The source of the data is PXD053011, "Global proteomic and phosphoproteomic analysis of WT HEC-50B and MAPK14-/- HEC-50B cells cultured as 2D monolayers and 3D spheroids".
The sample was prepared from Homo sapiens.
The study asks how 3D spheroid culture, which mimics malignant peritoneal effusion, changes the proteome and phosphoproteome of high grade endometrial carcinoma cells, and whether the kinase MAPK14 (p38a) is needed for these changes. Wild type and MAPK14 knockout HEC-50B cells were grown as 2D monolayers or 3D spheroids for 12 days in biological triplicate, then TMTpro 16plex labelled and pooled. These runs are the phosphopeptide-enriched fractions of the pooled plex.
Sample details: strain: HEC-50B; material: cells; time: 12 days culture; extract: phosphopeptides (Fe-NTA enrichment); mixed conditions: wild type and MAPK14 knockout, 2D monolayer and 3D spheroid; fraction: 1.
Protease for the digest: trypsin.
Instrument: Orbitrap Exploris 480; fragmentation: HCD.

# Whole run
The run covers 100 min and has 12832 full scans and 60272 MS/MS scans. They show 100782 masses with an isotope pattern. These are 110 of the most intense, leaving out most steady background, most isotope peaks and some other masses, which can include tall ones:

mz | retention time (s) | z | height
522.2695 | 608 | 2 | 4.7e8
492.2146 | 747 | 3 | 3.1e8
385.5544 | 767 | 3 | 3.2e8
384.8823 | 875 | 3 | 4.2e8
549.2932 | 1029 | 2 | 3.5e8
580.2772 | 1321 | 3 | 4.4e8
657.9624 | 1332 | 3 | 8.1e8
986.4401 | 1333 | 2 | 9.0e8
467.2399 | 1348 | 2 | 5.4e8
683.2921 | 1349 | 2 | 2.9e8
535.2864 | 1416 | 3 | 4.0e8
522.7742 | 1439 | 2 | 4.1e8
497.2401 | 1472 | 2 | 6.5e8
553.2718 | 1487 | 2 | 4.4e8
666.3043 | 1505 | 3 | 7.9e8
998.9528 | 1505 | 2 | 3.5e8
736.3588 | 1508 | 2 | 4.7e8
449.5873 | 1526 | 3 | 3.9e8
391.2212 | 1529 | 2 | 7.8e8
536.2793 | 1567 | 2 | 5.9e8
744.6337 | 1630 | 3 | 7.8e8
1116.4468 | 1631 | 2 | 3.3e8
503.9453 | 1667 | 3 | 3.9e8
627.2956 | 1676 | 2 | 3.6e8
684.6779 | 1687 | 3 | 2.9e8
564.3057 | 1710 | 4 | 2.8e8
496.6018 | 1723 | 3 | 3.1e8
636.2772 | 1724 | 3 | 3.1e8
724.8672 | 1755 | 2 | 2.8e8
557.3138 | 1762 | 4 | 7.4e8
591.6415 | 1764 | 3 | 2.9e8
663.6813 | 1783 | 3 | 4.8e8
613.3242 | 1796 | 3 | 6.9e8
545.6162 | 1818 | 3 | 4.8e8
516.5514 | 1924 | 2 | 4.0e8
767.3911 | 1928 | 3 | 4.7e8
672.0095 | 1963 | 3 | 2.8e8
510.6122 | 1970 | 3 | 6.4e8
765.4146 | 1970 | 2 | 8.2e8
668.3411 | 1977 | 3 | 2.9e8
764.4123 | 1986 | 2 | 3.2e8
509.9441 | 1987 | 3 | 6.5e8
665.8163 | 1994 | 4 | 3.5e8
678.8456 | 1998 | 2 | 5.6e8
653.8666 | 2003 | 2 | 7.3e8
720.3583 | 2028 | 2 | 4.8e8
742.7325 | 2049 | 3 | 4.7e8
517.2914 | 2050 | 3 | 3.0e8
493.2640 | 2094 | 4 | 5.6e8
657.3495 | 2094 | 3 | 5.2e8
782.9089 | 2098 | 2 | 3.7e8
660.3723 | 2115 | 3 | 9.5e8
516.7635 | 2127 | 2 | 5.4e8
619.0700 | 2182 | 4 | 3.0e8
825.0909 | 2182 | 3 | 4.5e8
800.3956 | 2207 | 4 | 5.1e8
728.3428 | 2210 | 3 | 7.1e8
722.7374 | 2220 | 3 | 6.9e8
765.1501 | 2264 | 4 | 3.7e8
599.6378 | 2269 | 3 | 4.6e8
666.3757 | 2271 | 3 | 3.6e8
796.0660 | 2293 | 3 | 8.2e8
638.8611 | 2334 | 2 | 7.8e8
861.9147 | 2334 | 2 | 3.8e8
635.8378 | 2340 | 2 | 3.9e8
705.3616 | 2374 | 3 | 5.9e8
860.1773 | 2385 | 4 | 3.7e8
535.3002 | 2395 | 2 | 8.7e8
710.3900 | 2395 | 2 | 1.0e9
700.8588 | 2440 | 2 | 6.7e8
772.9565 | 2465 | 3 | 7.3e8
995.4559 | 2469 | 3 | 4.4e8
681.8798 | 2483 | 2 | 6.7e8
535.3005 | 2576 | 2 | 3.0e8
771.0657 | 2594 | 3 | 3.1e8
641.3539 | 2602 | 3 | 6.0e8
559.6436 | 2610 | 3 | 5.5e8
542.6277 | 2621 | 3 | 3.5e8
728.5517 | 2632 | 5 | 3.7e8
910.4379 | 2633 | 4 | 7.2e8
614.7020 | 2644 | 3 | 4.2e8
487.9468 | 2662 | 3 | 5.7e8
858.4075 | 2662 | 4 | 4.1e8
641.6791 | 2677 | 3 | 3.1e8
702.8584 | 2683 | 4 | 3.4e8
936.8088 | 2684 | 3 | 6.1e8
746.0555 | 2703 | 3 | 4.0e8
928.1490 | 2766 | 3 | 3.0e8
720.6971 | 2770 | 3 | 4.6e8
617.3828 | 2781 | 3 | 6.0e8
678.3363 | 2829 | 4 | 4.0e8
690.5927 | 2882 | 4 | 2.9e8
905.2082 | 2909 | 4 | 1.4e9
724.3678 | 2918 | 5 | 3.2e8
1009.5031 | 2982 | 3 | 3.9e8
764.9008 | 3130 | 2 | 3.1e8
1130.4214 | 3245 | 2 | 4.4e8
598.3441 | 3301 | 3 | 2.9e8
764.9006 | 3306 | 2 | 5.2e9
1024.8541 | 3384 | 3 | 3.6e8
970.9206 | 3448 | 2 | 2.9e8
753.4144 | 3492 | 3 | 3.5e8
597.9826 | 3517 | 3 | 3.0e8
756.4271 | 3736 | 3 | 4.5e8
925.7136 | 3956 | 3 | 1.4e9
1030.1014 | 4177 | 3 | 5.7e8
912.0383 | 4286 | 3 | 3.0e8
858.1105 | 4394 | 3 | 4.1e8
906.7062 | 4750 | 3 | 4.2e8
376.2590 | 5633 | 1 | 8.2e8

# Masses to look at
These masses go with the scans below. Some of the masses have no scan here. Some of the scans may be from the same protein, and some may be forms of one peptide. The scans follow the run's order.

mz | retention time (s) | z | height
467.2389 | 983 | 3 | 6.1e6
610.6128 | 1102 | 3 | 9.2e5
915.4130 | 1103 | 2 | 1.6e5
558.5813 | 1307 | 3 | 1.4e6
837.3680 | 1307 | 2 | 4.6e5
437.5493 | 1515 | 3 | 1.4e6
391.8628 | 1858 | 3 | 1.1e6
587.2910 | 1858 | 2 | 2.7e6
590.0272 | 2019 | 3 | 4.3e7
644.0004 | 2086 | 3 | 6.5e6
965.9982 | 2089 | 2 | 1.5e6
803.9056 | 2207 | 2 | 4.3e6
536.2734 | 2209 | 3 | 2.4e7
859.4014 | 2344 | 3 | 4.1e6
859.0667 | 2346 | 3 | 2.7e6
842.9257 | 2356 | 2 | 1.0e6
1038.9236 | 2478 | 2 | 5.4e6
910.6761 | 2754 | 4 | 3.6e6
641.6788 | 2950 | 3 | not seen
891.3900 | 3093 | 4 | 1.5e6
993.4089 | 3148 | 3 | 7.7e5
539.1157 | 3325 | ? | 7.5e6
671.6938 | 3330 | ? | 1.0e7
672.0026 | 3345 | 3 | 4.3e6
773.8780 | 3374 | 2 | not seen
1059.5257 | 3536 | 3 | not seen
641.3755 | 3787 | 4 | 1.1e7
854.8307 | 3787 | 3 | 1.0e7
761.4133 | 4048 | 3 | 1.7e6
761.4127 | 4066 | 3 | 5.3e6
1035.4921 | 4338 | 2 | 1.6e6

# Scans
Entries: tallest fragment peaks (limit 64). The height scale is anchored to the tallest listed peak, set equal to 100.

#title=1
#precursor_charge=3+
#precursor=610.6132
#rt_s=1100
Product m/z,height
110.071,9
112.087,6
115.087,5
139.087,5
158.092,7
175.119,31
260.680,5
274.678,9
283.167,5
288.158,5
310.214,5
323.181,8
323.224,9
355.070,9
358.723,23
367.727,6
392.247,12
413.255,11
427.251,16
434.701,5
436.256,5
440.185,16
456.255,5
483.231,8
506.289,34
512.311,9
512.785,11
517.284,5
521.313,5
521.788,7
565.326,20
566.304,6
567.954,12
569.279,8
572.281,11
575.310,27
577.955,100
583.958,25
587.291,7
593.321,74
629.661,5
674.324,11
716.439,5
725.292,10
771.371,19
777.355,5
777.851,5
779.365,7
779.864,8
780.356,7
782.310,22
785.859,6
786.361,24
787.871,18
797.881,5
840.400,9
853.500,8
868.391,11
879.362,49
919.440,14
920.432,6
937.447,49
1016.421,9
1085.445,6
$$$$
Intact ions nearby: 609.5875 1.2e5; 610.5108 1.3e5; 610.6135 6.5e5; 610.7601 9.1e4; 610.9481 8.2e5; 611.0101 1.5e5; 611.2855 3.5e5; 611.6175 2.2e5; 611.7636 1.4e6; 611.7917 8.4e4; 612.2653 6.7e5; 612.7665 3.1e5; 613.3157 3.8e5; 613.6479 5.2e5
Peptide call: (+304.21)-RSVS(+79.97)HPGSC(+57.02)SSER
Confidence in the match: fairly high, 95%
Competing matches: none close
From: Pleckstrin homology domain-containing family A member 3 (PLEKHA3, Q9HB20)
Peak assignments:
175.119: y1
725.292: y6
782.310: y7
879.362: y8
440.185: y8 2+
1016.421: y9
274.678: b2 2+
158.092: y1-NH3
1085.445: y10-H3PO4
716.439: b4-H3PO4
358.723: b4-H3PO4 2+
853.500: b5-H3PO4
427.251: b5-H3PO4 2+
577.955: precursor-H3PO4 3+
110.071: imm(H)
112.087: imm(R-NH3)

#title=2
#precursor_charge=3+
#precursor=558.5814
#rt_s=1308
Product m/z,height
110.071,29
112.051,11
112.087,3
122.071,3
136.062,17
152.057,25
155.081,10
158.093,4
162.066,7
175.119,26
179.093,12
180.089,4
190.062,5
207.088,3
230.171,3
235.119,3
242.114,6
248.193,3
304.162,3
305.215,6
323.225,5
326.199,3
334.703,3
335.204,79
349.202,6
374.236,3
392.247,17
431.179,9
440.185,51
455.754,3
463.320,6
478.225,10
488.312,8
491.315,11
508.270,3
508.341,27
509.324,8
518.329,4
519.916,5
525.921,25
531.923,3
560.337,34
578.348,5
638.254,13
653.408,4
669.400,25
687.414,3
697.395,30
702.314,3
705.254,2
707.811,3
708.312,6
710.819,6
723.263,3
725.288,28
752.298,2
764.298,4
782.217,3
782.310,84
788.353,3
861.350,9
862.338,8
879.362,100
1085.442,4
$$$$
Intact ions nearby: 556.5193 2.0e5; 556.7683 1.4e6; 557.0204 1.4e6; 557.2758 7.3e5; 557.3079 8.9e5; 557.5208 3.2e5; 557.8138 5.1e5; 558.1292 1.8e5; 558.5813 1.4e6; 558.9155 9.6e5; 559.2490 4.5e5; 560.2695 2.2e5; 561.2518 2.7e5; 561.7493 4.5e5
Compared with scan 1, the neutral mass is about 156.10 Da lighter. Recurring here: scan 1's y1, y6, y7, y8 and y8 2+.
Peptide call: (+304.21)-SVS(+79.97)HPGSC(+57.02)SSER
Confidence in the match: high, 99%
Competing matches: none close
From: Pleckstrin homology domain-containing family A member 3 (PLEKHA3, Q9HB20)
Peak assignments:
175.119: y1
304.162: y2
478.225: y4
638.254: y5
725.288: y6
782.310: y7
879.362: y8
440.185: y8 2+
392.247: b1
491.315: b2
158.093: y1-NH3
764.298: y7-H2O
861.350: y8-H2O
862.338: y8-NH3
431.179: y8-H2O 2+
1085.442: y10-H3PO4
560.337: b3-H3PO4
697.395: b4-H3PO4
349.202: b4-H3PO4 2+
463.320: a2
525.921: precursor-H3PO4 3+
155.081: int PG
235.119: int HP
242.114: int PGS
110.071: imm(H)
112.087: imm(R-NH3)
305.215: tag ion

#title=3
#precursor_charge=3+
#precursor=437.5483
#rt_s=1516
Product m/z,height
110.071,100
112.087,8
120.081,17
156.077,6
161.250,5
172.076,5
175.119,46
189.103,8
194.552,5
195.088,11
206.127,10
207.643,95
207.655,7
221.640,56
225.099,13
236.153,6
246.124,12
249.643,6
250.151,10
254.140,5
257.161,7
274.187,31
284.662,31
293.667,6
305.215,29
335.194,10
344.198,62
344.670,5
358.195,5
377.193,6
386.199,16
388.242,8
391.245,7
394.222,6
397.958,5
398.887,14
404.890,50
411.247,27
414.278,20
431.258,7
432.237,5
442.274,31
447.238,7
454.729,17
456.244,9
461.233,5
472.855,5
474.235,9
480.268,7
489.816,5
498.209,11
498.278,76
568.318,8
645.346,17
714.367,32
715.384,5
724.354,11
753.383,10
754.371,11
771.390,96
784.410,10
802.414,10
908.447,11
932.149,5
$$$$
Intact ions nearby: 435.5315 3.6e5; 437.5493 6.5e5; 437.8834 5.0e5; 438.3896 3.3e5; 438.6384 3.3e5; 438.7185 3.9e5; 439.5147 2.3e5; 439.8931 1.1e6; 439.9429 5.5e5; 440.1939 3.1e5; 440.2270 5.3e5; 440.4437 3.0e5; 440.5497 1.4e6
Peptide call: (+304.21)-HGS(+79.97)FSHVR
Confidence in the match: high, 99%
Competing matches: none close
From: EH domain-binding protein 1-like protein 1 (EHBP1L1, Q8N3D4)
Peak assignments:
175.119: y1
274.187: y2
411.247: y3
206.127: y3 2+
498.278: y4
249.643: y4 2+
645.346: y5
442.274: b1
221.640: b1 2+
250.151: b2 2+
257.161: y2-NH3
394.222: y3-NH3
480.268: y4-H2O
714.367: y6-H3PO4
771.390: y7-H3PO4
386.199: y7-H3PO4 2+
568.318: b3-H3PO4
284.662: b3-H3PO4 2+
715.384: b4-H3PO4
358.195: b4-H3PO4 2+
802.414: b5-H3PO4
414.278: a1
404.890: precursor-H3PO4 3+
225.099: int SH
110.071: imm(H)
112.087: imm(R-NH3)
120.081: imm(F)
305.215: tag ion

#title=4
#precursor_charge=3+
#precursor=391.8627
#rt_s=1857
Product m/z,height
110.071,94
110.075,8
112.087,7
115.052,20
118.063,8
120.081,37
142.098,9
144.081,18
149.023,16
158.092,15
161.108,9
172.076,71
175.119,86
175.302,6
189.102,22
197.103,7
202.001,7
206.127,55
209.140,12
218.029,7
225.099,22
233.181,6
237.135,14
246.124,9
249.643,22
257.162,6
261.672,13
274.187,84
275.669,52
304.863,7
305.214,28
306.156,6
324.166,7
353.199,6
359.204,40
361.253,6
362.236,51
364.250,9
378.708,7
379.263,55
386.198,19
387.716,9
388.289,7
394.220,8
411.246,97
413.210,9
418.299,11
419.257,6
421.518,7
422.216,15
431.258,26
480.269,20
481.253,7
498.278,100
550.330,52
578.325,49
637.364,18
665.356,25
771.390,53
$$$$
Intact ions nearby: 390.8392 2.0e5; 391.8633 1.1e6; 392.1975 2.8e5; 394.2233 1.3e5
Compared with scan 3, this peptide measures about 137.06 Da lighter. Recurring here: scan 3's y1, y2, y3, y3 2+, y4 and y4 2+.
Peptide call: (+304.21)-GS(+79.97)FSHVR
Confidence in the match: high, 99%
Competing matches: none close
From: EH domain-binding protein 1-like protein 1 (EHBP1L1, Q8N3D4)
Peak assignments:
175.119: y1
274.187: y2
411.246: y3
206.127: y3 2+
498.278: y4
249.643: y4 2+
362.236: b1
158.092: y1-NH3
257.162: y2-NH3
394.220: y3-NH3
480.269: y4-H2O
481.253: y4-NH3
431.258: b2-H3PO4
578.325: b3-H3PO4
665.356: b4-H3PO4
359.204: precursor-H3PO4 3+
197.103: int SH-CO
209.140: int HV-CO
225.099: int SH
237.135: int HV
306.156: int SHV-H2O
324.166: int SHV
110.071: imm(H)
112.087: imm(R-NH3)
120.081: imm(F)
305.214: tag ion

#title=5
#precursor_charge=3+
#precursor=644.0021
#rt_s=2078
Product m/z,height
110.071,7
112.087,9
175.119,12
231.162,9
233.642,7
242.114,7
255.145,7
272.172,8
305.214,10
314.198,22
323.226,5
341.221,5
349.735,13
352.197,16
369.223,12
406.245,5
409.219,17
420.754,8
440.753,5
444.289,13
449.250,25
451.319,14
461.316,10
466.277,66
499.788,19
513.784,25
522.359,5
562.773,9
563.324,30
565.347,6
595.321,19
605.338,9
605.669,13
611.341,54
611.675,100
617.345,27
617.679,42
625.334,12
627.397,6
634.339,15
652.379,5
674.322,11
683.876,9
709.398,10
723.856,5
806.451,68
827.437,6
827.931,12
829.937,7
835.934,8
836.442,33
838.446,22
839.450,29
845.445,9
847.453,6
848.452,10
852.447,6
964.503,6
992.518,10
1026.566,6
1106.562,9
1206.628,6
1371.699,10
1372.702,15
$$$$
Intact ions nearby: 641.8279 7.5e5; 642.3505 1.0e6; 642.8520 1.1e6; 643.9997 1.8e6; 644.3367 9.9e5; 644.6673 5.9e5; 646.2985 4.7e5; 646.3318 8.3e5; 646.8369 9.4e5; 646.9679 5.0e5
Peptide call: (+304.21)-RPS(+79.97)VNGEPGSVPPPR
Confidence in the match: high, 99%
Competing matches: none close
From: EH domain-binding protein 1-like protein 1 (EHBP1L1, Q8N3D4)
Peak assignments:
175.119: y1
272.172: y2
369.223: y3
466.277: y4
233.642: y4 2+
565.347: y5
652.379: y6
709.398: y7
806.451: y8
992.518: y10
1106.562: y11
461.316: b1
231.162: b1 2+
562.773: b7 2+
255.145: y2-NH3
352.197: y3-NH3
449.250: y4-NH3
1371.699: y14-H3PO4
314.198: b3-H3PO4 2+
420.754: b5-H3PO4 2+
1026.566: b7-H3PO4
513.784: b7-H3PO4 2+
634.339: b10-H3PO4 2+
674.322: b10-H2O 2+
683.876: b11-H3PO4 2+
723.856: b11-H2O 2+
611.341: precursor-H3PO4 3+
242.114: int PGS
112.087: imm(R-NH3)
305.214: tag ion
611.675: precursor-H3PO4 3+ isotope
1372.702: y14-H3PO4 isotope

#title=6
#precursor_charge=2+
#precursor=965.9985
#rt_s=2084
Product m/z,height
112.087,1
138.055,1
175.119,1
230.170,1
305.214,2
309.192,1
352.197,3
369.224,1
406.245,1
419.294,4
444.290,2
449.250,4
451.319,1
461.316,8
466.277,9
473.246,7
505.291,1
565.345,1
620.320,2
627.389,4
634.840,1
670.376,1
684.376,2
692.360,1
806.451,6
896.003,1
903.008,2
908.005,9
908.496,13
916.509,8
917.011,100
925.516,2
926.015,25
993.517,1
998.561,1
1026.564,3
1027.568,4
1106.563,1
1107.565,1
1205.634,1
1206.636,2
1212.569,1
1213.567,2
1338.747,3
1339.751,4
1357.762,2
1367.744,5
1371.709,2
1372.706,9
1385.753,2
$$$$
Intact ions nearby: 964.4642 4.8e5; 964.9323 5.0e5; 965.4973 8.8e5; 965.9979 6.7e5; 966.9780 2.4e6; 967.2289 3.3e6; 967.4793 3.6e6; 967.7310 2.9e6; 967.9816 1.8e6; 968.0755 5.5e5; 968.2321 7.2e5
Peptide call: (+304.21)-RPS(+79.97)VNGEPGSVPPPR as its M+1 isotope
Confidence in the match: high, 99%
Competing matches: none close
From: EH domain-binding protein 1-like protein 1 (EHBP1L1, Q8N3D4)
Peak assignments:
175.119: y1
369.224: y3
466.277: y4
565.345: y5
806.451: y8
1106.563: y11
1205.634: y12
461.316: b1
352.197: y3-NH3
449.250: y4-NH3
1371.709: y14-H3PO4
627.389: b3-H3PO4
1026.564: b7-H3PO4
916.509: precursor-H3PO4 2+
112.087: imm(R-NH3)
305.214: tag ion
917.011: precursor-H3PO4 2+ isotope
1027.568: b7-H3PO4 isotope
1107.565: y11 isotope
1206.636: y12 isotope
1372.706: y14-H3PO4 isotope

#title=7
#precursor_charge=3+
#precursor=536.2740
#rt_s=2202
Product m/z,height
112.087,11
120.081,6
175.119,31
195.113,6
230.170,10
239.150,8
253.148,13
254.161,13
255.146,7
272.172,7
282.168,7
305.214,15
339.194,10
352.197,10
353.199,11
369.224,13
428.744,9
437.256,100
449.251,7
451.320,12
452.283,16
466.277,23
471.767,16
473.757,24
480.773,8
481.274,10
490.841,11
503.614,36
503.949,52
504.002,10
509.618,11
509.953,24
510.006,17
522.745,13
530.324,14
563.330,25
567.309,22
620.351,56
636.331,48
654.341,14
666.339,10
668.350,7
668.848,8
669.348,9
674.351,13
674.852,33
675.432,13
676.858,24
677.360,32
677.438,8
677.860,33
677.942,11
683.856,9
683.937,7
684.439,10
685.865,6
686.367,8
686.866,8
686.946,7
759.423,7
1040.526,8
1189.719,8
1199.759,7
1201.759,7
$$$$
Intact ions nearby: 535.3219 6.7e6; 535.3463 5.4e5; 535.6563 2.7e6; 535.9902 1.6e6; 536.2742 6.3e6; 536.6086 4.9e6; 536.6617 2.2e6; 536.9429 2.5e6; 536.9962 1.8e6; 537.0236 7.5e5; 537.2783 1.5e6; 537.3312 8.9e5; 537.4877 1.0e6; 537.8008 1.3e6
Peptide call: (+304.21)-FDS(+79.97)PRGPPPPR
Confidence in the match: high, 99%
Competing matches: none close
From: Sentrin-specific protease 3 (SENP3, Q9H4L4)
Peak assignments:
175.119: y1
272.172: y2
369.224: y3
466.277: y4
563.330: y5
282.168: y5 2+
620.351: y6
437.256: y8 2+
452.283: b1
567.309: b2
522.745: b6 2+
254.161: y2-H2O
255.146: y2-NH3
352.197: y3-NH3
449.251: y4-NH3
759.423: y7-NH3
428.744: y8-NH3 2+
471.767: y9-H3PO4 2+
636.331: b3-H3PO4
473.757: b6-H3PO4 2+
503.614: precursor-H3PO4 3+
195.113: int PP
112.087: imm(R-NH3)
120.081: imm(F)
305.214: tag ion
503.949: precursor-H3PO4 3+ isotope

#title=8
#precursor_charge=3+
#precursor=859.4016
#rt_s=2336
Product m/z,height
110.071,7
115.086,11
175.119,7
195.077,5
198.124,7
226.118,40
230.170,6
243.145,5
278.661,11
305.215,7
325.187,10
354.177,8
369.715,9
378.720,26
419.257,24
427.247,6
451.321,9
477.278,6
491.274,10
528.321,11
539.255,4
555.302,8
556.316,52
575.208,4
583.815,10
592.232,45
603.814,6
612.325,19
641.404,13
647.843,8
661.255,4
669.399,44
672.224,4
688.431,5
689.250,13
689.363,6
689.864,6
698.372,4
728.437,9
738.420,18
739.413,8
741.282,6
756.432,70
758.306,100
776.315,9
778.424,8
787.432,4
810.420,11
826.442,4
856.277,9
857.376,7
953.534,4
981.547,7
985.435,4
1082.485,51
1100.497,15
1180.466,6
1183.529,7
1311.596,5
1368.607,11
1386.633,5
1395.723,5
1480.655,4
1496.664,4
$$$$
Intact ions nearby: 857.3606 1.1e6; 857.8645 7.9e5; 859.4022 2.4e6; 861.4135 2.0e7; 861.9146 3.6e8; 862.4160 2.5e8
Peptide call: (+304.21)-NHLSPQQGGATPQVPS(+79.97)PC(+57.02)C(+57.02)R as its M+1 isotope
Confidence in the match: high, 99%
Competing matches: none close
From: Sentrin-specific protease 3 (SENP3, Q9H4L4)
Peak assignments:
175.119: y1
592.232: y4
856.277: y6
1180.466: y9
419.257: b1
556.316: b2
278.661: b2 2+
669.399: b3
756.432: b4
378.720: b4 2+
427.247: b5 2+
981.547: b6
491.274: b6 2+
555.302: b7 2+
583.815: b8 2+
612.325: b9 2+
647.843: b10 2+
1395.723: b11
698.372: b11 2+
575.208: y4-NH3
661.255: y5-H3PO4
758.306: y6-H3PO4
857.376: y7-H3PO4
985.435: y8-H3PO4
1082.485: y9-H3PO4
1183.529: y10-H3PO4
1311.596: y12-H3PO4
1368.607: y13-H3PO4
1496.664: y14-H3PO4
738.420: b4-H2O
739.413: b4-NH3
369.715: b4-H2O 2+
603.814: b9-NH3 2+
689.363: b11-H2O 2+
528.321: a2
641.404: a3
728.437: a4
198.124: int PQ-CO
226.118: int PQ
325.187: int PQV
354.177: int PQQ
539.255: int PQQGGA
110.071: imm(H)
305.215: tag ion
689.864: b11-H2O 2+ isotope

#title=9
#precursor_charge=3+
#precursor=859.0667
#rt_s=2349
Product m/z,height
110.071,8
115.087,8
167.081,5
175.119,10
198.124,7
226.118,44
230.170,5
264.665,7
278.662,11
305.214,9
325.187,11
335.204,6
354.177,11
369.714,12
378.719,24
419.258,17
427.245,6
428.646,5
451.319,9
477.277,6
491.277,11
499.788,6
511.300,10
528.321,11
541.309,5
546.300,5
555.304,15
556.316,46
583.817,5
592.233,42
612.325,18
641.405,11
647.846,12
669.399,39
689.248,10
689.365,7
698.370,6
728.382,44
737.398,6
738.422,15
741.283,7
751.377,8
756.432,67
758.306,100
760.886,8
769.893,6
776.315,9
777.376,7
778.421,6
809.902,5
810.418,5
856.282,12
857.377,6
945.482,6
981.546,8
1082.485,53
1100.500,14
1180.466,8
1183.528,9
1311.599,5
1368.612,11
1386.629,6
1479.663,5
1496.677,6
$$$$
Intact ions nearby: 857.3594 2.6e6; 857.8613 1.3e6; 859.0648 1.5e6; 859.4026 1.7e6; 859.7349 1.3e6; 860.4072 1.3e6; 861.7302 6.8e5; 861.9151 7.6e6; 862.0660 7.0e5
Peptide call: (+304.21)-NHLSPQQGGATPQVPS(+79.97)PC(+57.02)C(+57.02)R
Confidence in the match: high, 99%
Competing matches: none close
From: Sentrin-specific protease 3 (SENP3, Q9H4L4)
Peak assignments:
175.119: y1
592.233: y4
856.282: y6
428.646: y6 2+
1180.466: y9
419.258: b1
556.316: b2
278.662: b2 2+
669.399: b3
335.204: b3 2+
756.432: b4
378.719: b4 2+
427.245: b5 2+
981.546: b6
491.277: b6 2+
555.304: b7 2+
583.817: b8 2+
612.325: b9 2+
647.846: b10 2+
698.370: b11 2+
758.306: y6-H3PO4
857.377: y7-H3PO4
1082.485: y9-H3PO4
1183.528: y10-H3PO4
1311.599: y12-H3PO4
1368.612: y13-H3PO4
1496.677: y14-H3PO4
738.422: b4-H2O
369.714: b4-H2O 2+
546.300: b7-H2O 2+
689.365: b11-H2O 2+
528.321: a2
641.405: a3
198.124: int PQ-CO
226.118: int PQ
325.187: int PQV
354.177: int PQQ
110.071: imm(H)
305.214: tag ion

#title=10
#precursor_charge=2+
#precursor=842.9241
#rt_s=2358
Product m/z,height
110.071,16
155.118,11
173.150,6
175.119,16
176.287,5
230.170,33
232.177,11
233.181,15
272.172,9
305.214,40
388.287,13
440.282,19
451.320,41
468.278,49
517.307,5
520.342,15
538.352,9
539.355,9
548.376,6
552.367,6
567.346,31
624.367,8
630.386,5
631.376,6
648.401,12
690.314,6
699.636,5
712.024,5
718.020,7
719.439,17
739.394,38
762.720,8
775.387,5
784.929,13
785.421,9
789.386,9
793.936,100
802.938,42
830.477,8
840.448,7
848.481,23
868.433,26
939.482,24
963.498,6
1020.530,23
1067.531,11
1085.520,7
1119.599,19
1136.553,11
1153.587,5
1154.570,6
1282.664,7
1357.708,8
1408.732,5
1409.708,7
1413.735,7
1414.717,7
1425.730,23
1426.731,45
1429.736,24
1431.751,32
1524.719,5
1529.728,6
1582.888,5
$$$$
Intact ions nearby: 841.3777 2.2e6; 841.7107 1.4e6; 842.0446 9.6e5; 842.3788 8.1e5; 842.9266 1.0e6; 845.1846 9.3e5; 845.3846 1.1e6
Peptide call: (+304.21)-YVGDEAQS(+79.97)K(+304.21)
Confidence in the match: high, 99%
Competing matches: none close
From: Actin, cytoplasmic 2 (ACTG1, P63261) (or a close relative)
Peak assignments:
451.320: y1
468.278: b1
567.346: b2
624.367: b3
739.394: b4
868.433: b5
939.482: b6
1067.531: b7
520.342: y2-H3PO4
648.401: y3-H3PO4
719.439: y4-H3PO4
848.481: y5-H3PO4
963.498: y6-H3PO4
1020.530: y7-H3PO4
1119.599: y8-H3PO4
1136.553: b8-H3PO4
440.282: a1
539.355: a2
793.936: precursor-H3PO4 2+
305.214: tag ion

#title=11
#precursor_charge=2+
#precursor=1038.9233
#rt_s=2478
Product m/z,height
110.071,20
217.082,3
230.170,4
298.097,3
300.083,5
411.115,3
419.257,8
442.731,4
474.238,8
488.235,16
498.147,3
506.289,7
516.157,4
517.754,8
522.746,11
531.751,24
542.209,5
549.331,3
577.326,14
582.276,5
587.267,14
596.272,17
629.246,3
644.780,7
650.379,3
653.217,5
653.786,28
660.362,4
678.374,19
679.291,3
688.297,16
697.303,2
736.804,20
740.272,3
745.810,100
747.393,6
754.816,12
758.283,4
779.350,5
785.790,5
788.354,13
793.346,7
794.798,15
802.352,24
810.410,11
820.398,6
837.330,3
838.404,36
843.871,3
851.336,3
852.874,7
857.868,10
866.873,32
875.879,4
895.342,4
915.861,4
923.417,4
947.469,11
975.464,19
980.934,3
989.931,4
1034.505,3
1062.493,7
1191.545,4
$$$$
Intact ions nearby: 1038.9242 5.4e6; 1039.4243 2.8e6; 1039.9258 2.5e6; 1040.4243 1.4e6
Peptide call: (+304.21)-NSATC(+57.02)HSEDS(+79.97)DLEID
Confidence in the match: high, 99%
Competing matches: none close
From: Phosducin-like protein (PDCL, Q13371)
Peak assignments:
419.257: b1
506.289: b2
577.326: b3
678.374: b4
838.404: b5
975.464: b6
1062.493: b7
531.751: b7 2+
1191.545: b8
596.272: b8 2+
653.786: b9 2+
794.798: b11 2+
851.336: b12 2+
915.861: b13 2+
660.362: b4-H2O
820.398: b5-H2O
522.746: b7-H2O 2+
587.267: b8-H2O 2+
644.780: b9-H2O 2+
688.297: b10-H3PO4 2+
745.810: b11-H3PO4 2+
785.790: b11-H2O 2+
802.352: b12-H3PO4 2+
866.873: b13-H3PO4 2+
923.417: b14-H3PO4 2+
549.331: a3
650.379: a4
810.410: a5
947.469: a6
1034.505: a7
989.931: precursor-H3PO4 2+
217.082: int SE
298.097: int C(+57.02)H
110.071: imm(H)

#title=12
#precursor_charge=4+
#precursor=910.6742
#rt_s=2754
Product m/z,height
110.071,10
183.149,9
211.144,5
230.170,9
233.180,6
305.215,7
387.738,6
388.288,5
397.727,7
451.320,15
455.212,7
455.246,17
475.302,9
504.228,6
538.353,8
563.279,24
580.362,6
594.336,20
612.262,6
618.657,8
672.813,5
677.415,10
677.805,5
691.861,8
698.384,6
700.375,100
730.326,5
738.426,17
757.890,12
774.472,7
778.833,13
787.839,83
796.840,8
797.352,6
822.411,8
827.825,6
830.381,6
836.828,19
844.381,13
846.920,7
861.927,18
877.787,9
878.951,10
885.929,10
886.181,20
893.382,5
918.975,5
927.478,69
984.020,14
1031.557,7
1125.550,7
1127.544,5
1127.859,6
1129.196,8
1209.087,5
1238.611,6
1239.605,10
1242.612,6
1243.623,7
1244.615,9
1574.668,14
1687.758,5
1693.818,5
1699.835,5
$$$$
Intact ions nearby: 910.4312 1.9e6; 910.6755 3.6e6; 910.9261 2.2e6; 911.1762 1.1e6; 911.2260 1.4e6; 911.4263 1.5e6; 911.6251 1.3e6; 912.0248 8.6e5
Peptide call: (+304.21)-RTYS(+79.97)DTDSC(+57.02)SDIPLEDPDRPVHC(+57.02)SK(+304.21) as its M+1 isotope
Confidence in the match: medium, 65%
Competing matches: (+304.21)-RT(+79.97)YSDTDSC(+57.02)SDIPLEDPDRPVHC(+57.02)SK(+304.21) as its M+1 isotope, very low, 35%
From: Pleckstrin homology domain-containing family A member 3 (PLEKHA3, Q9HB20)
Peak assignments (best match):
451.320: y1
538.353: y2
698.384: y3
1031.557: y6
594.336: y7 2+
700.375: y9 2+
757.890: y10 2+
822.411: y11 2+
878.951: y12 2+
927.478: y13 2+
618.657: y13 3+
984.020: y14 2+
504.228: b5 2+
612.262: b7 2+
836.828: b11 2+
691.861: y9-NH3 2+
397.727: b4-H3PO4 2+
455.246: b5-H3PO4 2+
1125.550: b7-H3PO4
563.279: b7-H3PO4 2+
730.326: b10-H3PO4 2+
1574.668: b11-H3PO4
787.839: b11-H3PO4 2+
827.825: b11-H2O 2+
1687.758: b12-H3PO4
844.381: b12-H3PO4 2+
885.929: precursor-H3PO4 4+
183.149: int IP-CO
211.144: int IP
455.212: int PLED
110.071: imm(H)
305.215: tag ion
886.181: precursor-H3PO4 4+ isotope

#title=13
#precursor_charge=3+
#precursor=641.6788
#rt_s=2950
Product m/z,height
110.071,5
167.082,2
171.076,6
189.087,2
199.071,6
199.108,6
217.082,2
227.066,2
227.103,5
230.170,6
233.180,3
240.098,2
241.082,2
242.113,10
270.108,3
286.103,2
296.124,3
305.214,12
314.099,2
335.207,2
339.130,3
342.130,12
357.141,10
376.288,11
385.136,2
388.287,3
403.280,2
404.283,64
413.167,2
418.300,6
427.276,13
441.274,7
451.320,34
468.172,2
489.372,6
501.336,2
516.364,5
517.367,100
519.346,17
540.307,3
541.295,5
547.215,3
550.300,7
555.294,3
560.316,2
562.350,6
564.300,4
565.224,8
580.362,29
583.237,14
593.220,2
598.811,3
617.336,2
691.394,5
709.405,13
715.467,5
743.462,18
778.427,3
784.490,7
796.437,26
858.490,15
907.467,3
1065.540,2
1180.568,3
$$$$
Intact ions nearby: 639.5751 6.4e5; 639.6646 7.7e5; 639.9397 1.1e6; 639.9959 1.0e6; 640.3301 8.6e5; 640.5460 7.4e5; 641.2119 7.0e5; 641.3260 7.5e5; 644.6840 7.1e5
Peptide call: (+304.21)-IVPEWVEYDAEIR
Confidence in the match: low, 50%
Competing matches: anything else, low, 50%
From: UDP-glucose:glycoprotein glucosyltransferase 2 (UGGT2, Q9NYU1), if the peptide is right
Peak assignments:
1180.568: y9
418.300: b1
517.367: b2
743.462: b4
489.372: a2
715.467: a4
305.214: tag ion

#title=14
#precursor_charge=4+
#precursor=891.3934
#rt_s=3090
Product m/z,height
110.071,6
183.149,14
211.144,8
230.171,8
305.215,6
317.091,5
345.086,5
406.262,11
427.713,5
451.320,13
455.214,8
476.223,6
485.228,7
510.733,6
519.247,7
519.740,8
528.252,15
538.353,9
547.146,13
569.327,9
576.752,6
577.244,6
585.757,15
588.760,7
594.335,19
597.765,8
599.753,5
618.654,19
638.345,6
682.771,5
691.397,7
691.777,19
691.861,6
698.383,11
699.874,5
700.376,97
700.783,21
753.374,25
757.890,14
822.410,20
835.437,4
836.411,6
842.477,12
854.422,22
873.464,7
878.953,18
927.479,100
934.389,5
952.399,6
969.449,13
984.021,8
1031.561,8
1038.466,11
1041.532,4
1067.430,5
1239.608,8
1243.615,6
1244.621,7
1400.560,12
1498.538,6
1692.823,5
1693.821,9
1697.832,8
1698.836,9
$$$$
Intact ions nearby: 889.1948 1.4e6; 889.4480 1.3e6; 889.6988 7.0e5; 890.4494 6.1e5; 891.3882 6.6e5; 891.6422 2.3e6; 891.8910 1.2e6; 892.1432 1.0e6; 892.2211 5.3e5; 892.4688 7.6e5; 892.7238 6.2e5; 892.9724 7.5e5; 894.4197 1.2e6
Peptide call: (+304.21)-TYS(+79.97)DTDSC(+57.02)S(+79.97)DIPLEDPDRPVHC(+57.02)SK(+304.21)
Confidence in the match: medium, 65%
Competing matches: (+304.21)-TYS(+79.97)DTDS(+79.97)C(+57.02)SDIPLEDPDRPVHC(+57.02)SK(+304.21), very low, 30%
From: Pleckstrin homology domain-containing family A member 3 (PLEKHA3, Q9HB20)
Peak assignments (best match):
451.320: y1
538.353: y2
698.383: y3
835.437: y4
1031.561: y6
594.335: y7 2+
700.376: y9 2+
757.890: y10 2+
822.410: y11 2+
878.953: y12 2+
927.479: y13 2+
618.654: y13 3+
984.021: y14 2+
1041.532: y15 2+
406.262: b1
569.327: b2
952.399: b5
1067.430: b6
691.861: y9-NH3 2+
638.345: b3-H3PO4
753.374: b4-H3PO4
854.422: b5-H3PO4
934.389: b5-H2O
969.449: b6-H3PO4
1498.538: b10-H3PO4
183.149: int IP-CO
211.144: int IP
455.214: int PLED
547.146: int YS(+79.97)DT
110.071: imm(H)
305.215: tag ion

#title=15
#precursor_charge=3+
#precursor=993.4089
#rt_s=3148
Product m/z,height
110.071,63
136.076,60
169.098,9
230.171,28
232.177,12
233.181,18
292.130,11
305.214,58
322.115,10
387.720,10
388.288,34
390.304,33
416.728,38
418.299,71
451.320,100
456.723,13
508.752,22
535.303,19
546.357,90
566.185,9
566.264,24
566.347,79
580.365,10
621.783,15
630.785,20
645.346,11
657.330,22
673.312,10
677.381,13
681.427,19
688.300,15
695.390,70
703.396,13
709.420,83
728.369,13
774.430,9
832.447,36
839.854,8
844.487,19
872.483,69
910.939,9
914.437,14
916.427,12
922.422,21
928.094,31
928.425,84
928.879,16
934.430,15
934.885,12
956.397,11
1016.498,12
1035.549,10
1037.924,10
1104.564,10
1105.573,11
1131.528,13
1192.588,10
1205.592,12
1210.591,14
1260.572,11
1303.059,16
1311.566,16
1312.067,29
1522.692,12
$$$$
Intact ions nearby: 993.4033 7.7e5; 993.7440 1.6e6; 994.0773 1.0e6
Peptide call: (+304.21)-LQYYYS(+79.97)SSEDEDS(+79.97)DHEDK(+304.21)
Confidence in the match: fairly high, 85%
Competing matches: (+304.21)-LQYYYSSS(+79.97)EDEDS(+79.97)DHEDK(+304.21), very low, 5%; (+304.21)-LQYYYSS(+79.97)SEDEDS(+79.97)DHEDK(+304.21), very low, 5%
From: Phosducin-like protein (PDCL, Q13371)
Peak assignments (best match):
451.320: y1
566.347: y2
695.390: y3
832.447: y4
416.728: y4 2+
418.299: b1
546.357: b2
709.420: b3
872.483: b4
1035.549: b5
677.381: y3-H2O
1016.498: y6-H3PO4
508.752: y6-H3PO4 2+
1131.528: y7-H3PO4
566.264: y7-H3PO4 2+
1260.572: y8-H3PO4
630.785: y8-H3PO4 2+
688.300: y9-H3PO4 2+
839.854: y12-H3PO4 2+
1104.564: b6-H3PO4
1522.692: b10-H3PO4
390.304: a1
681.427: a3
844.487: a4
292.130: int QY
110.071: imm(H)
136.076: imm(Y)
305.214: tag ion
1105.573: b6-H3PO4 isotope

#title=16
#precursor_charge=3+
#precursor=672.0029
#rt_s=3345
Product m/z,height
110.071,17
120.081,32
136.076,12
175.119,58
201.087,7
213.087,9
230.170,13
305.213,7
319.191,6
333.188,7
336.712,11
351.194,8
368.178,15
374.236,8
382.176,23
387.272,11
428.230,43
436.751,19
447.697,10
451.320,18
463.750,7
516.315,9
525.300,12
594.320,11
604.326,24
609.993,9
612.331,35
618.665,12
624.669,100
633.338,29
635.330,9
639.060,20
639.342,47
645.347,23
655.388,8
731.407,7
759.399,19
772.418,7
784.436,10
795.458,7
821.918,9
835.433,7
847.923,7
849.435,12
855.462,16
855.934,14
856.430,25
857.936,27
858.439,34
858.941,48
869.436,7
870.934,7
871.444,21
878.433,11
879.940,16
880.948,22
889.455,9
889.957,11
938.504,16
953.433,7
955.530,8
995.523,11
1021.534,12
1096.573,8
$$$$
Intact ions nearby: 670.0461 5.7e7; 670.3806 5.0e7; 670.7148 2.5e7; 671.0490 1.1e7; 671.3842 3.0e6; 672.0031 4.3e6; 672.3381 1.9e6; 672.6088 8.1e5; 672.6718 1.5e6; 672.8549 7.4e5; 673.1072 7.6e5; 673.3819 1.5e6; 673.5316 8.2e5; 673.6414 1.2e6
Peptide call: (+304.21)-GYSFTTT(+79.97)AEREIVR
Confidence in the match: low, 60%
Competing matches: (+304.21)-GYSFTT(+79.97)TAEREIVR, very low, 20%; (+304.21)-GYSFT(+79.97)TTAEREIVR, very low, 20%
From: Actin, cytoplasmic 2 (ACTG1, P63261) (or a close relative)
Peak assignments (best match):
175.119: y1
387.272: y3
516.315: y4
336.712: y5 2+
436.751: y7 2+
525.300: b2
612.331: b3
759.399: b4
655.388: y5-NH3
784.436: y6-NH3
855.462: y7-NH3
955.530: y8-H3PO4
594.320: b3-H2O
821.918: b12-H3PO4 2+
731.407: a4
639.342: precursor-H3PO4 3+
120.081: imm(F)
136.076: imm(Y)
305.213: tag ion

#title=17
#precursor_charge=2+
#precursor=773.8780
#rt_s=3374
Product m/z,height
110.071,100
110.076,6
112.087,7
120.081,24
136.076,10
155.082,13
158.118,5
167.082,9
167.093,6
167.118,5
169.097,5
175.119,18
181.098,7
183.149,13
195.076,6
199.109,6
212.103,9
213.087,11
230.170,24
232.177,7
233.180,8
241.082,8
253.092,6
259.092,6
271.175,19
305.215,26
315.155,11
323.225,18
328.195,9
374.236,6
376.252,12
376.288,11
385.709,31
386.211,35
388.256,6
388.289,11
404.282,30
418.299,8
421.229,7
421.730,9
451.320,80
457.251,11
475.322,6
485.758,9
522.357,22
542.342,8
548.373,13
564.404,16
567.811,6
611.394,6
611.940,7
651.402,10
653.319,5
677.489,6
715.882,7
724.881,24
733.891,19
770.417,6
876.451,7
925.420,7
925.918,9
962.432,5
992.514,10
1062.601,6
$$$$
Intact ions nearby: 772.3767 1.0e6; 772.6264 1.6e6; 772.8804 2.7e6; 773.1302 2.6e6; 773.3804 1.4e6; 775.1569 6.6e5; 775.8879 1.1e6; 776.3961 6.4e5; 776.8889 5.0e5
Peptide call: no reliable match

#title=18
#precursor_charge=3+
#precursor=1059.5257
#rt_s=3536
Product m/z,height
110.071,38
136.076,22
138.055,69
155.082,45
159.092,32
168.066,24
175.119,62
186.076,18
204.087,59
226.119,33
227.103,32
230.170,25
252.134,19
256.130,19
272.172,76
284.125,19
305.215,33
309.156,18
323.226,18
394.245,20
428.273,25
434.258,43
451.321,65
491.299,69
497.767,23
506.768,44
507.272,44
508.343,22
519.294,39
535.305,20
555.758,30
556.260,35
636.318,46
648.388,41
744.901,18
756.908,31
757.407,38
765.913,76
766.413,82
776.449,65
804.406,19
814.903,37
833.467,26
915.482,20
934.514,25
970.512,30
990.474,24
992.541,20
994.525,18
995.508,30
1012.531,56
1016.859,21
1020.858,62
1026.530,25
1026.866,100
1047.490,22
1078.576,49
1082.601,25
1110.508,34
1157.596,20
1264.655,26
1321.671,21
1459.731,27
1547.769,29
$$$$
Peptide call: (+304.21)-ETIQGTGSWGPEPPGPGIPPAYSS(+79.97)PRR as its M+1 isotope
Confidence in the match: medium, 65%
Competing matches: (+304.21)-ETIQGTGSWGPEPPGPGIPPAYS(+79.97)SPRR as its M+1 isotope, very low, 35%
From: Sentrin-specific protease 3 (SENP3, Q9H4L4)
Peak assignments (best match):
175.119: y1
428.273: y3
1110.508: y9
555.758: y9 2+
814.903: y15 2+
434.258: b1
535.305: b2
648.388: b3
776.449: b4
833.467: b5
934.514: b6
1078.576: b8
1264.655: b9
1321.671: b10
1547.769: b12
915.482: y8-H3PO4
1012.531: y9-H3PO4
506.768: y9-H3PO4 2+
765.913: y15-H3PO4 2+
1026.530: precursor-H3PO4 3+
252.134: int PPG
284.125: int GPE
309.156: int PGPG
519.294: int PPGPGI
136.076: imm(Y)
159.092: imm(W)
305.215: tag ion
507.272: y9-H3PO4 2+ isotope
556.260: y9 2+ isotope
766.413: y15-H3PO4 2+ isotope
1026.866: precursor-H3PO4 3+ isotope

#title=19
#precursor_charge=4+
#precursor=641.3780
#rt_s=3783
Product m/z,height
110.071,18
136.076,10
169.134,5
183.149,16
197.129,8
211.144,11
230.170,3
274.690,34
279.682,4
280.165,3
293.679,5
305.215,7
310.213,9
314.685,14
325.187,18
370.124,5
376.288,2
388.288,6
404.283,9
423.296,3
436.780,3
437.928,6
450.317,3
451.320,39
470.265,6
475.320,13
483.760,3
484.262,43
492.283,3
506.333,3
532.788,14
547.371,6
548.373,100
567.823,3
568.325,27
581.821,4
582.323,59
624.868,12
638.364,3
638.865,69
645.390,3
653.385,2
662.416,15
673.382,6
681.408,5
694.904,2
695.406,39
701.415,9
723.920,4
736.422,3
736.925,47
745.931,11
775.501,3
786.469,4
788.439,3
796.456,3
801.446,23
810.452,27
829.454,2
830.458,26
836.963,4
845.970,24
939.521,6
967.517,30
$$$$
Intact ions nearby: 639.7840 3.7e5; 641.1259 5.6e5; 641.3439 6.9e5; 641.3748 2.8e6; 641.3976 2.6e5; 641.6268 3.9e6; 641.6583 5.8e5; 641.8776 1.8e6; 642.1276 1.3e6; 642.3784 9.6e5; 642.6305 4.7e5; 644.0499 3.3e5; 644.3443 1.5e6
Peptide call: (+304.21)-VAPEEHPVLLTEAPLNPK(+304.21)
Confidence in the match: high, 99%
Competing matches: none close
From: Actin, cytoplasmic 2 (ACTG1, P63261) (or a close relative)
Peak assignments:
451.320: y1
548.373: y2
274.690: y2 2+
662.416: y3
775.501: y4
436.780: y5 2+
404.283: b1
475.320: b2
701.415: b4
830.458: b5
967.517: b6
484.262: b6 2+
532.788: b7 2+
582.323: b8 2+
638.865: b9 2+
695.406: b10 2+
745.931: b11 2+
810.452: b12 2+
845.970: b13 2+
645.390: y3-NH3
736.925: b11-H2O 2+
801.446: b12-H2O 2+
836.963: b13-H2O 2+
376.288: a1
939.521: a6
169.134: int PV-CO
183.149: int PL-CO
197.129: int PV
211.144: int PL
310.213: int PVL
325.187: int PLN
423.296: int PVLL
653.385: int PVLLTE
110.071: imm(H)
305.215: tag ion

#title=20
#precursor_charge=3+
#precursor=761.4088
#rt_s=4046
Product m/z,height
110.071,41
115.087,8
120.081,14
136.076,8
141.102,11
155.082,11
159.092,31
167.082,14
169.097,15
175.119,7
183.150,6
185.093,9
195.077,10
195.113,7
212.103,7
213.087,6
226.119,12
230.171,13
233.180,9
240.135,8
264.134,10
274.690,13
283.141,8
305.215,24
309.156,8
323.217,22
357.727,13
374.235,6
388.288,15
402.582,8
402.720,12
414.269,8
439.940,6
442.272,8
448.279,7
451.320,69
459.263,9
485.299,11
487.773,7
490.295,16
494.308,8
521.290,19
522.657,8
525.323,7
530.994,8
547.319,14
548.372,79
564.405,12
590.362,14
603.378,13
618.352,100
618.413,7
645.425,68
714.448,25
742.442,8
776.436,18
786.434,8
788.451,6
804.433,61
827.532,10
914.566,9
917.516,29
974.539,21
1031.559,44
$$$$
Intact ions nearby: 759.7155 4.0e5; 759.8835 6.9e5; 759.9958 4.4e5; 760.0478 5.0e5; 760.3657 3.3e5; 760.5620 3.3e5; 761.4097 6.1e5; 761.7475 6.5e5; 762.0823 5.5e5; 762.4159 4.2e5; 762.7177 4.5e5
Peptide call: (+304.21)-GGAGAWLGGPAASLS(+79.97)PPK(+304.21)
Confidence in the match: high, 99%
Competing matches: none close
From: snRNA-activating protein complex subunit 4 (SNAPC4, Q5SXM2)
Peak assignments:
451.320: y1
548.372: y2
274.690: y2 2+
645.425: y3
323.217: y3 2+
490.295: b3
547.319: b4
618.352: b5
804.433: b6
917.516: b7
974.539: b8
1031.559: b9
714.448: y4-H3PO4
357.727: y4-H3PO4 2+
827.532: y5-H3PO4
414.269: y5-H3PO4 2+
914.566: y6-H3PO4
590.362: a5
776.436: a6
141.102: int PA-CO
155.082: int GP
169.097: int PA
195.113: int PP
212.103: int GGP
226.119: int GPA
240.135: int PAA
283.141: int GGPA
159.092: imm(W)
305.215: tag ion

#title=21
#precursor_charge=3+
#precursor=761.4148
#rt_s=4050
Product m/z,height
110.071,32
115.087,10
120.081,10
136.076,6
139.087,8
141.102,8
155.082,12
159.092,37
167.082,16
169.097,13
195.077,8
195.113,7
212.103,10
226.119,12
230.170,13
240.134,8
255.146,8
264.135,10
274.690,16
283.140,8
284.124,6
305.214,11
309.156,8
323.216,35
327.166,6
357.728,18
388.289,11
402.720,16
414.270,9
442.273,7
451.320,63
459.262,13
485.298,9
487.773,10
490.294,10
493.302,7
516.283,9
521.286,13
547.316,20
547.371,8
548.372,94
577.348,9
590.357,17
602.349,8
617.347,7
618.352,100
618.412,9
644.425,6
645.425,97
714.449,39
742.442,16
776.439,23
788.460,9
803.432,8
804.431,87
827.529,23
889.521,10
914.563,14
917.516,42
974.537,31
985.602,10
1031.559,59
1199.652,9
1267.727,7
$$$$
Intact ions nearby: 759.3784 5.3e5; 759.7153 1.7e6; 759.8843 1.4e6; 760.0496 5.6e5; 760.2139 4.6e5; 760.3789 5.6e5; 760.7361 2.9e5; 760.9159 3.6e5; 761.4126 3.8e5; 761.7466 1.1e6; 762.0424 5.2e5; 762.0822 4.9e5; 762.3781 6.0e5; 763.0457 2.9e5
Same precursor as scan 20 and at about the same time. Recurring here: that scan's b7, b8, b9, y1, y2, y2 2+, y3 and y3 2+.
Peptide call: (+304.21)-GGAGAWLGGPAASLS(+79.97)PPK(+304.21)
Confidence in the match: high, 99%
Competing matches: none close
From: snRNA-activating protein complex subunit 4 (SNAPC4, Q5SXM2)
Peak assignments:
451.320: y1
548.372: y2
274.690: y2 2+
645.425: y3
323.216: y3 2+
490.294: b3
547.316: b4
618.352: b5
804.431: b6
917.516: b7
974.537: b8
1031.559: b9
1199.652: b11
714.449: y4-H3PO4
357.728: y4-H3PO4 2+
827.529: y5-H3PO4
414.270: y5-H3PO4 2+
914.563: y6-H3PO4
985.602: y7-H3PO4
493.302: y7-H3PO4 2+
577.348: y9-H3PO4 2+
1267.727: y11-H3PO4
590.357: a5
776.439: a6
889.521: a7
141.102: int PA-CO
155.082: int GP
169.097: int PA
195.113: int PP
212.103: int GGP
226.119: int GPA
240.134: int PAA
283.140: int GGPA
327.166: int PAAS
159.092: imm(W)
305.214: tag ion

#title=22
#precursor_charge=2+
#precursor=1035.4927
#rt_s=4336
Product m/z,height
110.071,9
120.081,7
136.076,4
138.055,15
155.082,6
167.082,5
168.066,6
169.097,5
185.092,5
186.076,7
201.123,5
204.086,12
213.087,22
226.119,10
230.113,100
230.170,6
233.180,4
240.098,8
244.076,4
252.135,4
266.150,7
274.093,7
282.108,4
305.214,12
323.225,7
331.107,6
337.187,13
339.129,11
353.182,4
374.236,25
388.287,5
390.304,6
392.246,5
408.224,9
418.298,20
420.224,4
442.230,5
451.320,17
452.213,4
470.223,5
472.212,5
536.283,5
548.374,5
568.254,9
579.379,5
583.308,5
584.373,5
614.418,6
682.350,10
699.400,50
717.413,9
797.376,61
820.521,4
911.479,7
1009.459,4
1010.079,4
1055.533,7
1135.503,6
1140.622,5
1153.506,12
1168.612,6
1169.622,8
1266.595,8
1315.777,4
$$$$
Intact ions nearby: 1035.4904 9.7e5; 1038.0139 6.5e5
Peptide call: (+304.21)-S(+79.97)PLDPDSGLLSC(+57.02)TLPN
Confidence in the match: fairly high, 90%
Competing matches: none close
From: Sentrin-specific protease 3 (SENP3, Q9H4L4)
Peak assignments:
230.113: y2
472.212: b1
682.350: b3
797.376: b4
1009.459: b6
1153.506: b8
1266.595: b9
213.087: y2-NH3
584.373: b3-H3PO4
699.400: b4-H3PO4
911.479: b6-H3PO4
1055.533: b8-H3PO4
1135.503: b8-H2O
1168.612: b9-H3PO4
201.123: int LS
470.223: int PDSGL
583.308: int PDSGLL
305.214: tag ion
1169.622: b9-H3PO4 isotope

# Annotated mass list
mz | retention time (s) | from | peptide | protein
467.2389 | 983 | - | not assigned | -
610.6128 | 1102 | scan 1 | (+304.21)-RSVS(+79.97)HPGSC(+57.02)SSER | PLEKHA3
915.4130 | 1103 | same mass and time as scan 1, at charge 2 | (+304.21)-RSVS(+79.97)HPGSC(+57.02)SSER | PLEKHA3
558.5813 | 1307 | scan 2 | (+304.21)-SVS(+79.97)HPGSC(+57.02)SSER | PLEKHA3
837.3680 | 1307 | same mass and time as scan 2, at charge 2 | (+304.21)-SVS(+79.97)HPGSC(+57.02)SSER | PLEKHA3
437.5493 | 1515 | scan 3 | (+304.21)-HGS(+79.97)FSHVR | EHBP1L1
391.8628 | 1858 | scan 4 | (+304.21)-GS(+79.97)FSHVR | EHBP1L1
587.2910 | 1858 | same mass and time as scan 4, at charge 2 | (+304.21)-GS(+79.97)FSHVR | EHBP1L1
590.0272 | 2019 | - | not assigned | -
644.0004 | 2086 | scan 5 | (+304.21)-RPS(+79.97)VNGEPGSVPPPR | EHBP1L1
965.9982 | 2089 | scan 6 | (+304.21)-RPS(+79.97)VNGEPGSVPPPR as its M+1 isotope | EHBP1L1
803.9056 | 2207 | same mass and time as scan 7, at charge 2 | (+304.21)-FDS(+79.97)PRGPPPPR | SENP3
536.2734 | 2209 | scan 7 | (+304.21)-FDS(+79.97)PRGPPPPR | SENP3
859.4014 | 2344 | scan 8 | (+304.21)-NHLSPQQGGATPQVPS(+79.97)PC(+57.02)C(+57.02)R as its M+1 isotope | SENP3
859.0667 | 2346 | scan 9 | (+304.21)-NHLSPQQGGATPQVPS(+79.97)PC(+57.02)C(+57.02)R | SENP3
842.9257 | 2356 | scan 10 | (+304.21)-YVGDEAQS(+79.97)K(+304.21) | ACTG1 (or a close relative)
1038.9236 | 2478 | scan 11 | (+304.21)-NSATC(+57.02)HSEDS(+79.97)DLEID | PDCL
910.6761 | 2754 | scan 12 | (+304.21)-RTYS(+79.97)DTDSC(+57.02)SDIPLEDPDRPVHC(+57.02)SK(+304.21) as its M+1 isotope (site uncertain) | PLEKHA3
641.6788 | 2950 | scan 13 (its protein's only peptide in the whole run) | (+304.21)-IVPEWVEYDAEIR (uncertain) | UGGT2, if the peptide is right (rests on one peptide)
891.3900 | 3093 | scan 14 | (+304.21)-TYS(+79.97)DTDSC(+57.02)S(+79.97)DIPLEDPDRPVHC(+57.02)SK(+304.21) (site uncertain) | PLEKHA3
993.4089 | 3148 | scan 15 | (+304.21)-LQYYYS(+79.97)SSEDEDS(+79.97)DHEDK(+304.21) (site uncertain) | PDCL
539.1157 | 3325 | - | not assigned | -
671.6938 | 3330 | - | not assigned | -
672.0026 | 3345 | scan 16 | (+304.21)-GYSFTTT(+79.97)AEREIVR (site uncertain) | ACTG1 (or a close relative)
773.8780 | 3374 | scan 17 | not assigned | -
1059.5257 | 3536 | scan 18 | (+304.21)-ETIQGTGSWGPEPPGPGIPPAYSS(+79.97)PRR as its M+1 isotope (site uncertain) | SENP3
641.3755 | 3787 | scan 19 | (+304.21)-VAPEEHPVLLTEAPLNPK(+304.21) | ACTG1 (or a close relative)
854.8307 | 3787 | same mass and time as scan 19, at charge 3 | (+304.21)-VAPEEHPVLLTEAPLNPK(+304.21) | ACTG1 (or a close relative)
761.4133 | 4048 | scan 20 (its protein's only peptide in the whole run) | (+304.21)-GGAGAWLGGPAASLS(+79.97)PPK(+304.21) | SNAPC4 (rests on one peptide)
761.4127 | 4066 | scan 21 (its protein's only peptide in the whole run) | (+304.21)-GGAGAWLGGPAASLS(+79.97)PPK(+304.21) | SNAPC4 (rests on one peptide)
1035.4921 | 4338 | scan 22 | (+304.21)-S(+79.97)PLDPDSGLLSC(+57.02)TLPN | SENP3

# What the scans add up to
- Scans 1, 2, 12 and 14: 4 peptides of Pleckstrin homology domain-containing family A member 3 (PLEKHA3, Q9HB20). These scans cover residues 208-220 and 241-265 of its 300 residues.
- Scans 3, 4, 5 and 6: 3 peptides of EH domain-binding protein 1-like protein 1 (EHBP1L1, Q8N3D4). These scans cover residues 1255-1269 and 1271-1278 of its 1523 residues.
- Scans 7, 8, 9, 18 and 22: 4 peptides of Sentrin-specific protease 3 (SENP3, Q9H4L4). These scans cover residues 3-29, 166-196 and 232-247 of its 574 residues.
- Scans 10, 16 and 19: 3 peptides of Actin, cytoplasmic 2 (ACTG1, P63261). These scans cover residues 53-61, 96-113 and 197-210 of its 375 residues. Each could also come from a close relative.
- Scans 11 and 15: 2 peptides of Phosducin-like protein (PDCL, Q13371). These scans cover residues 13-30 and 287-301 of its 301 residues.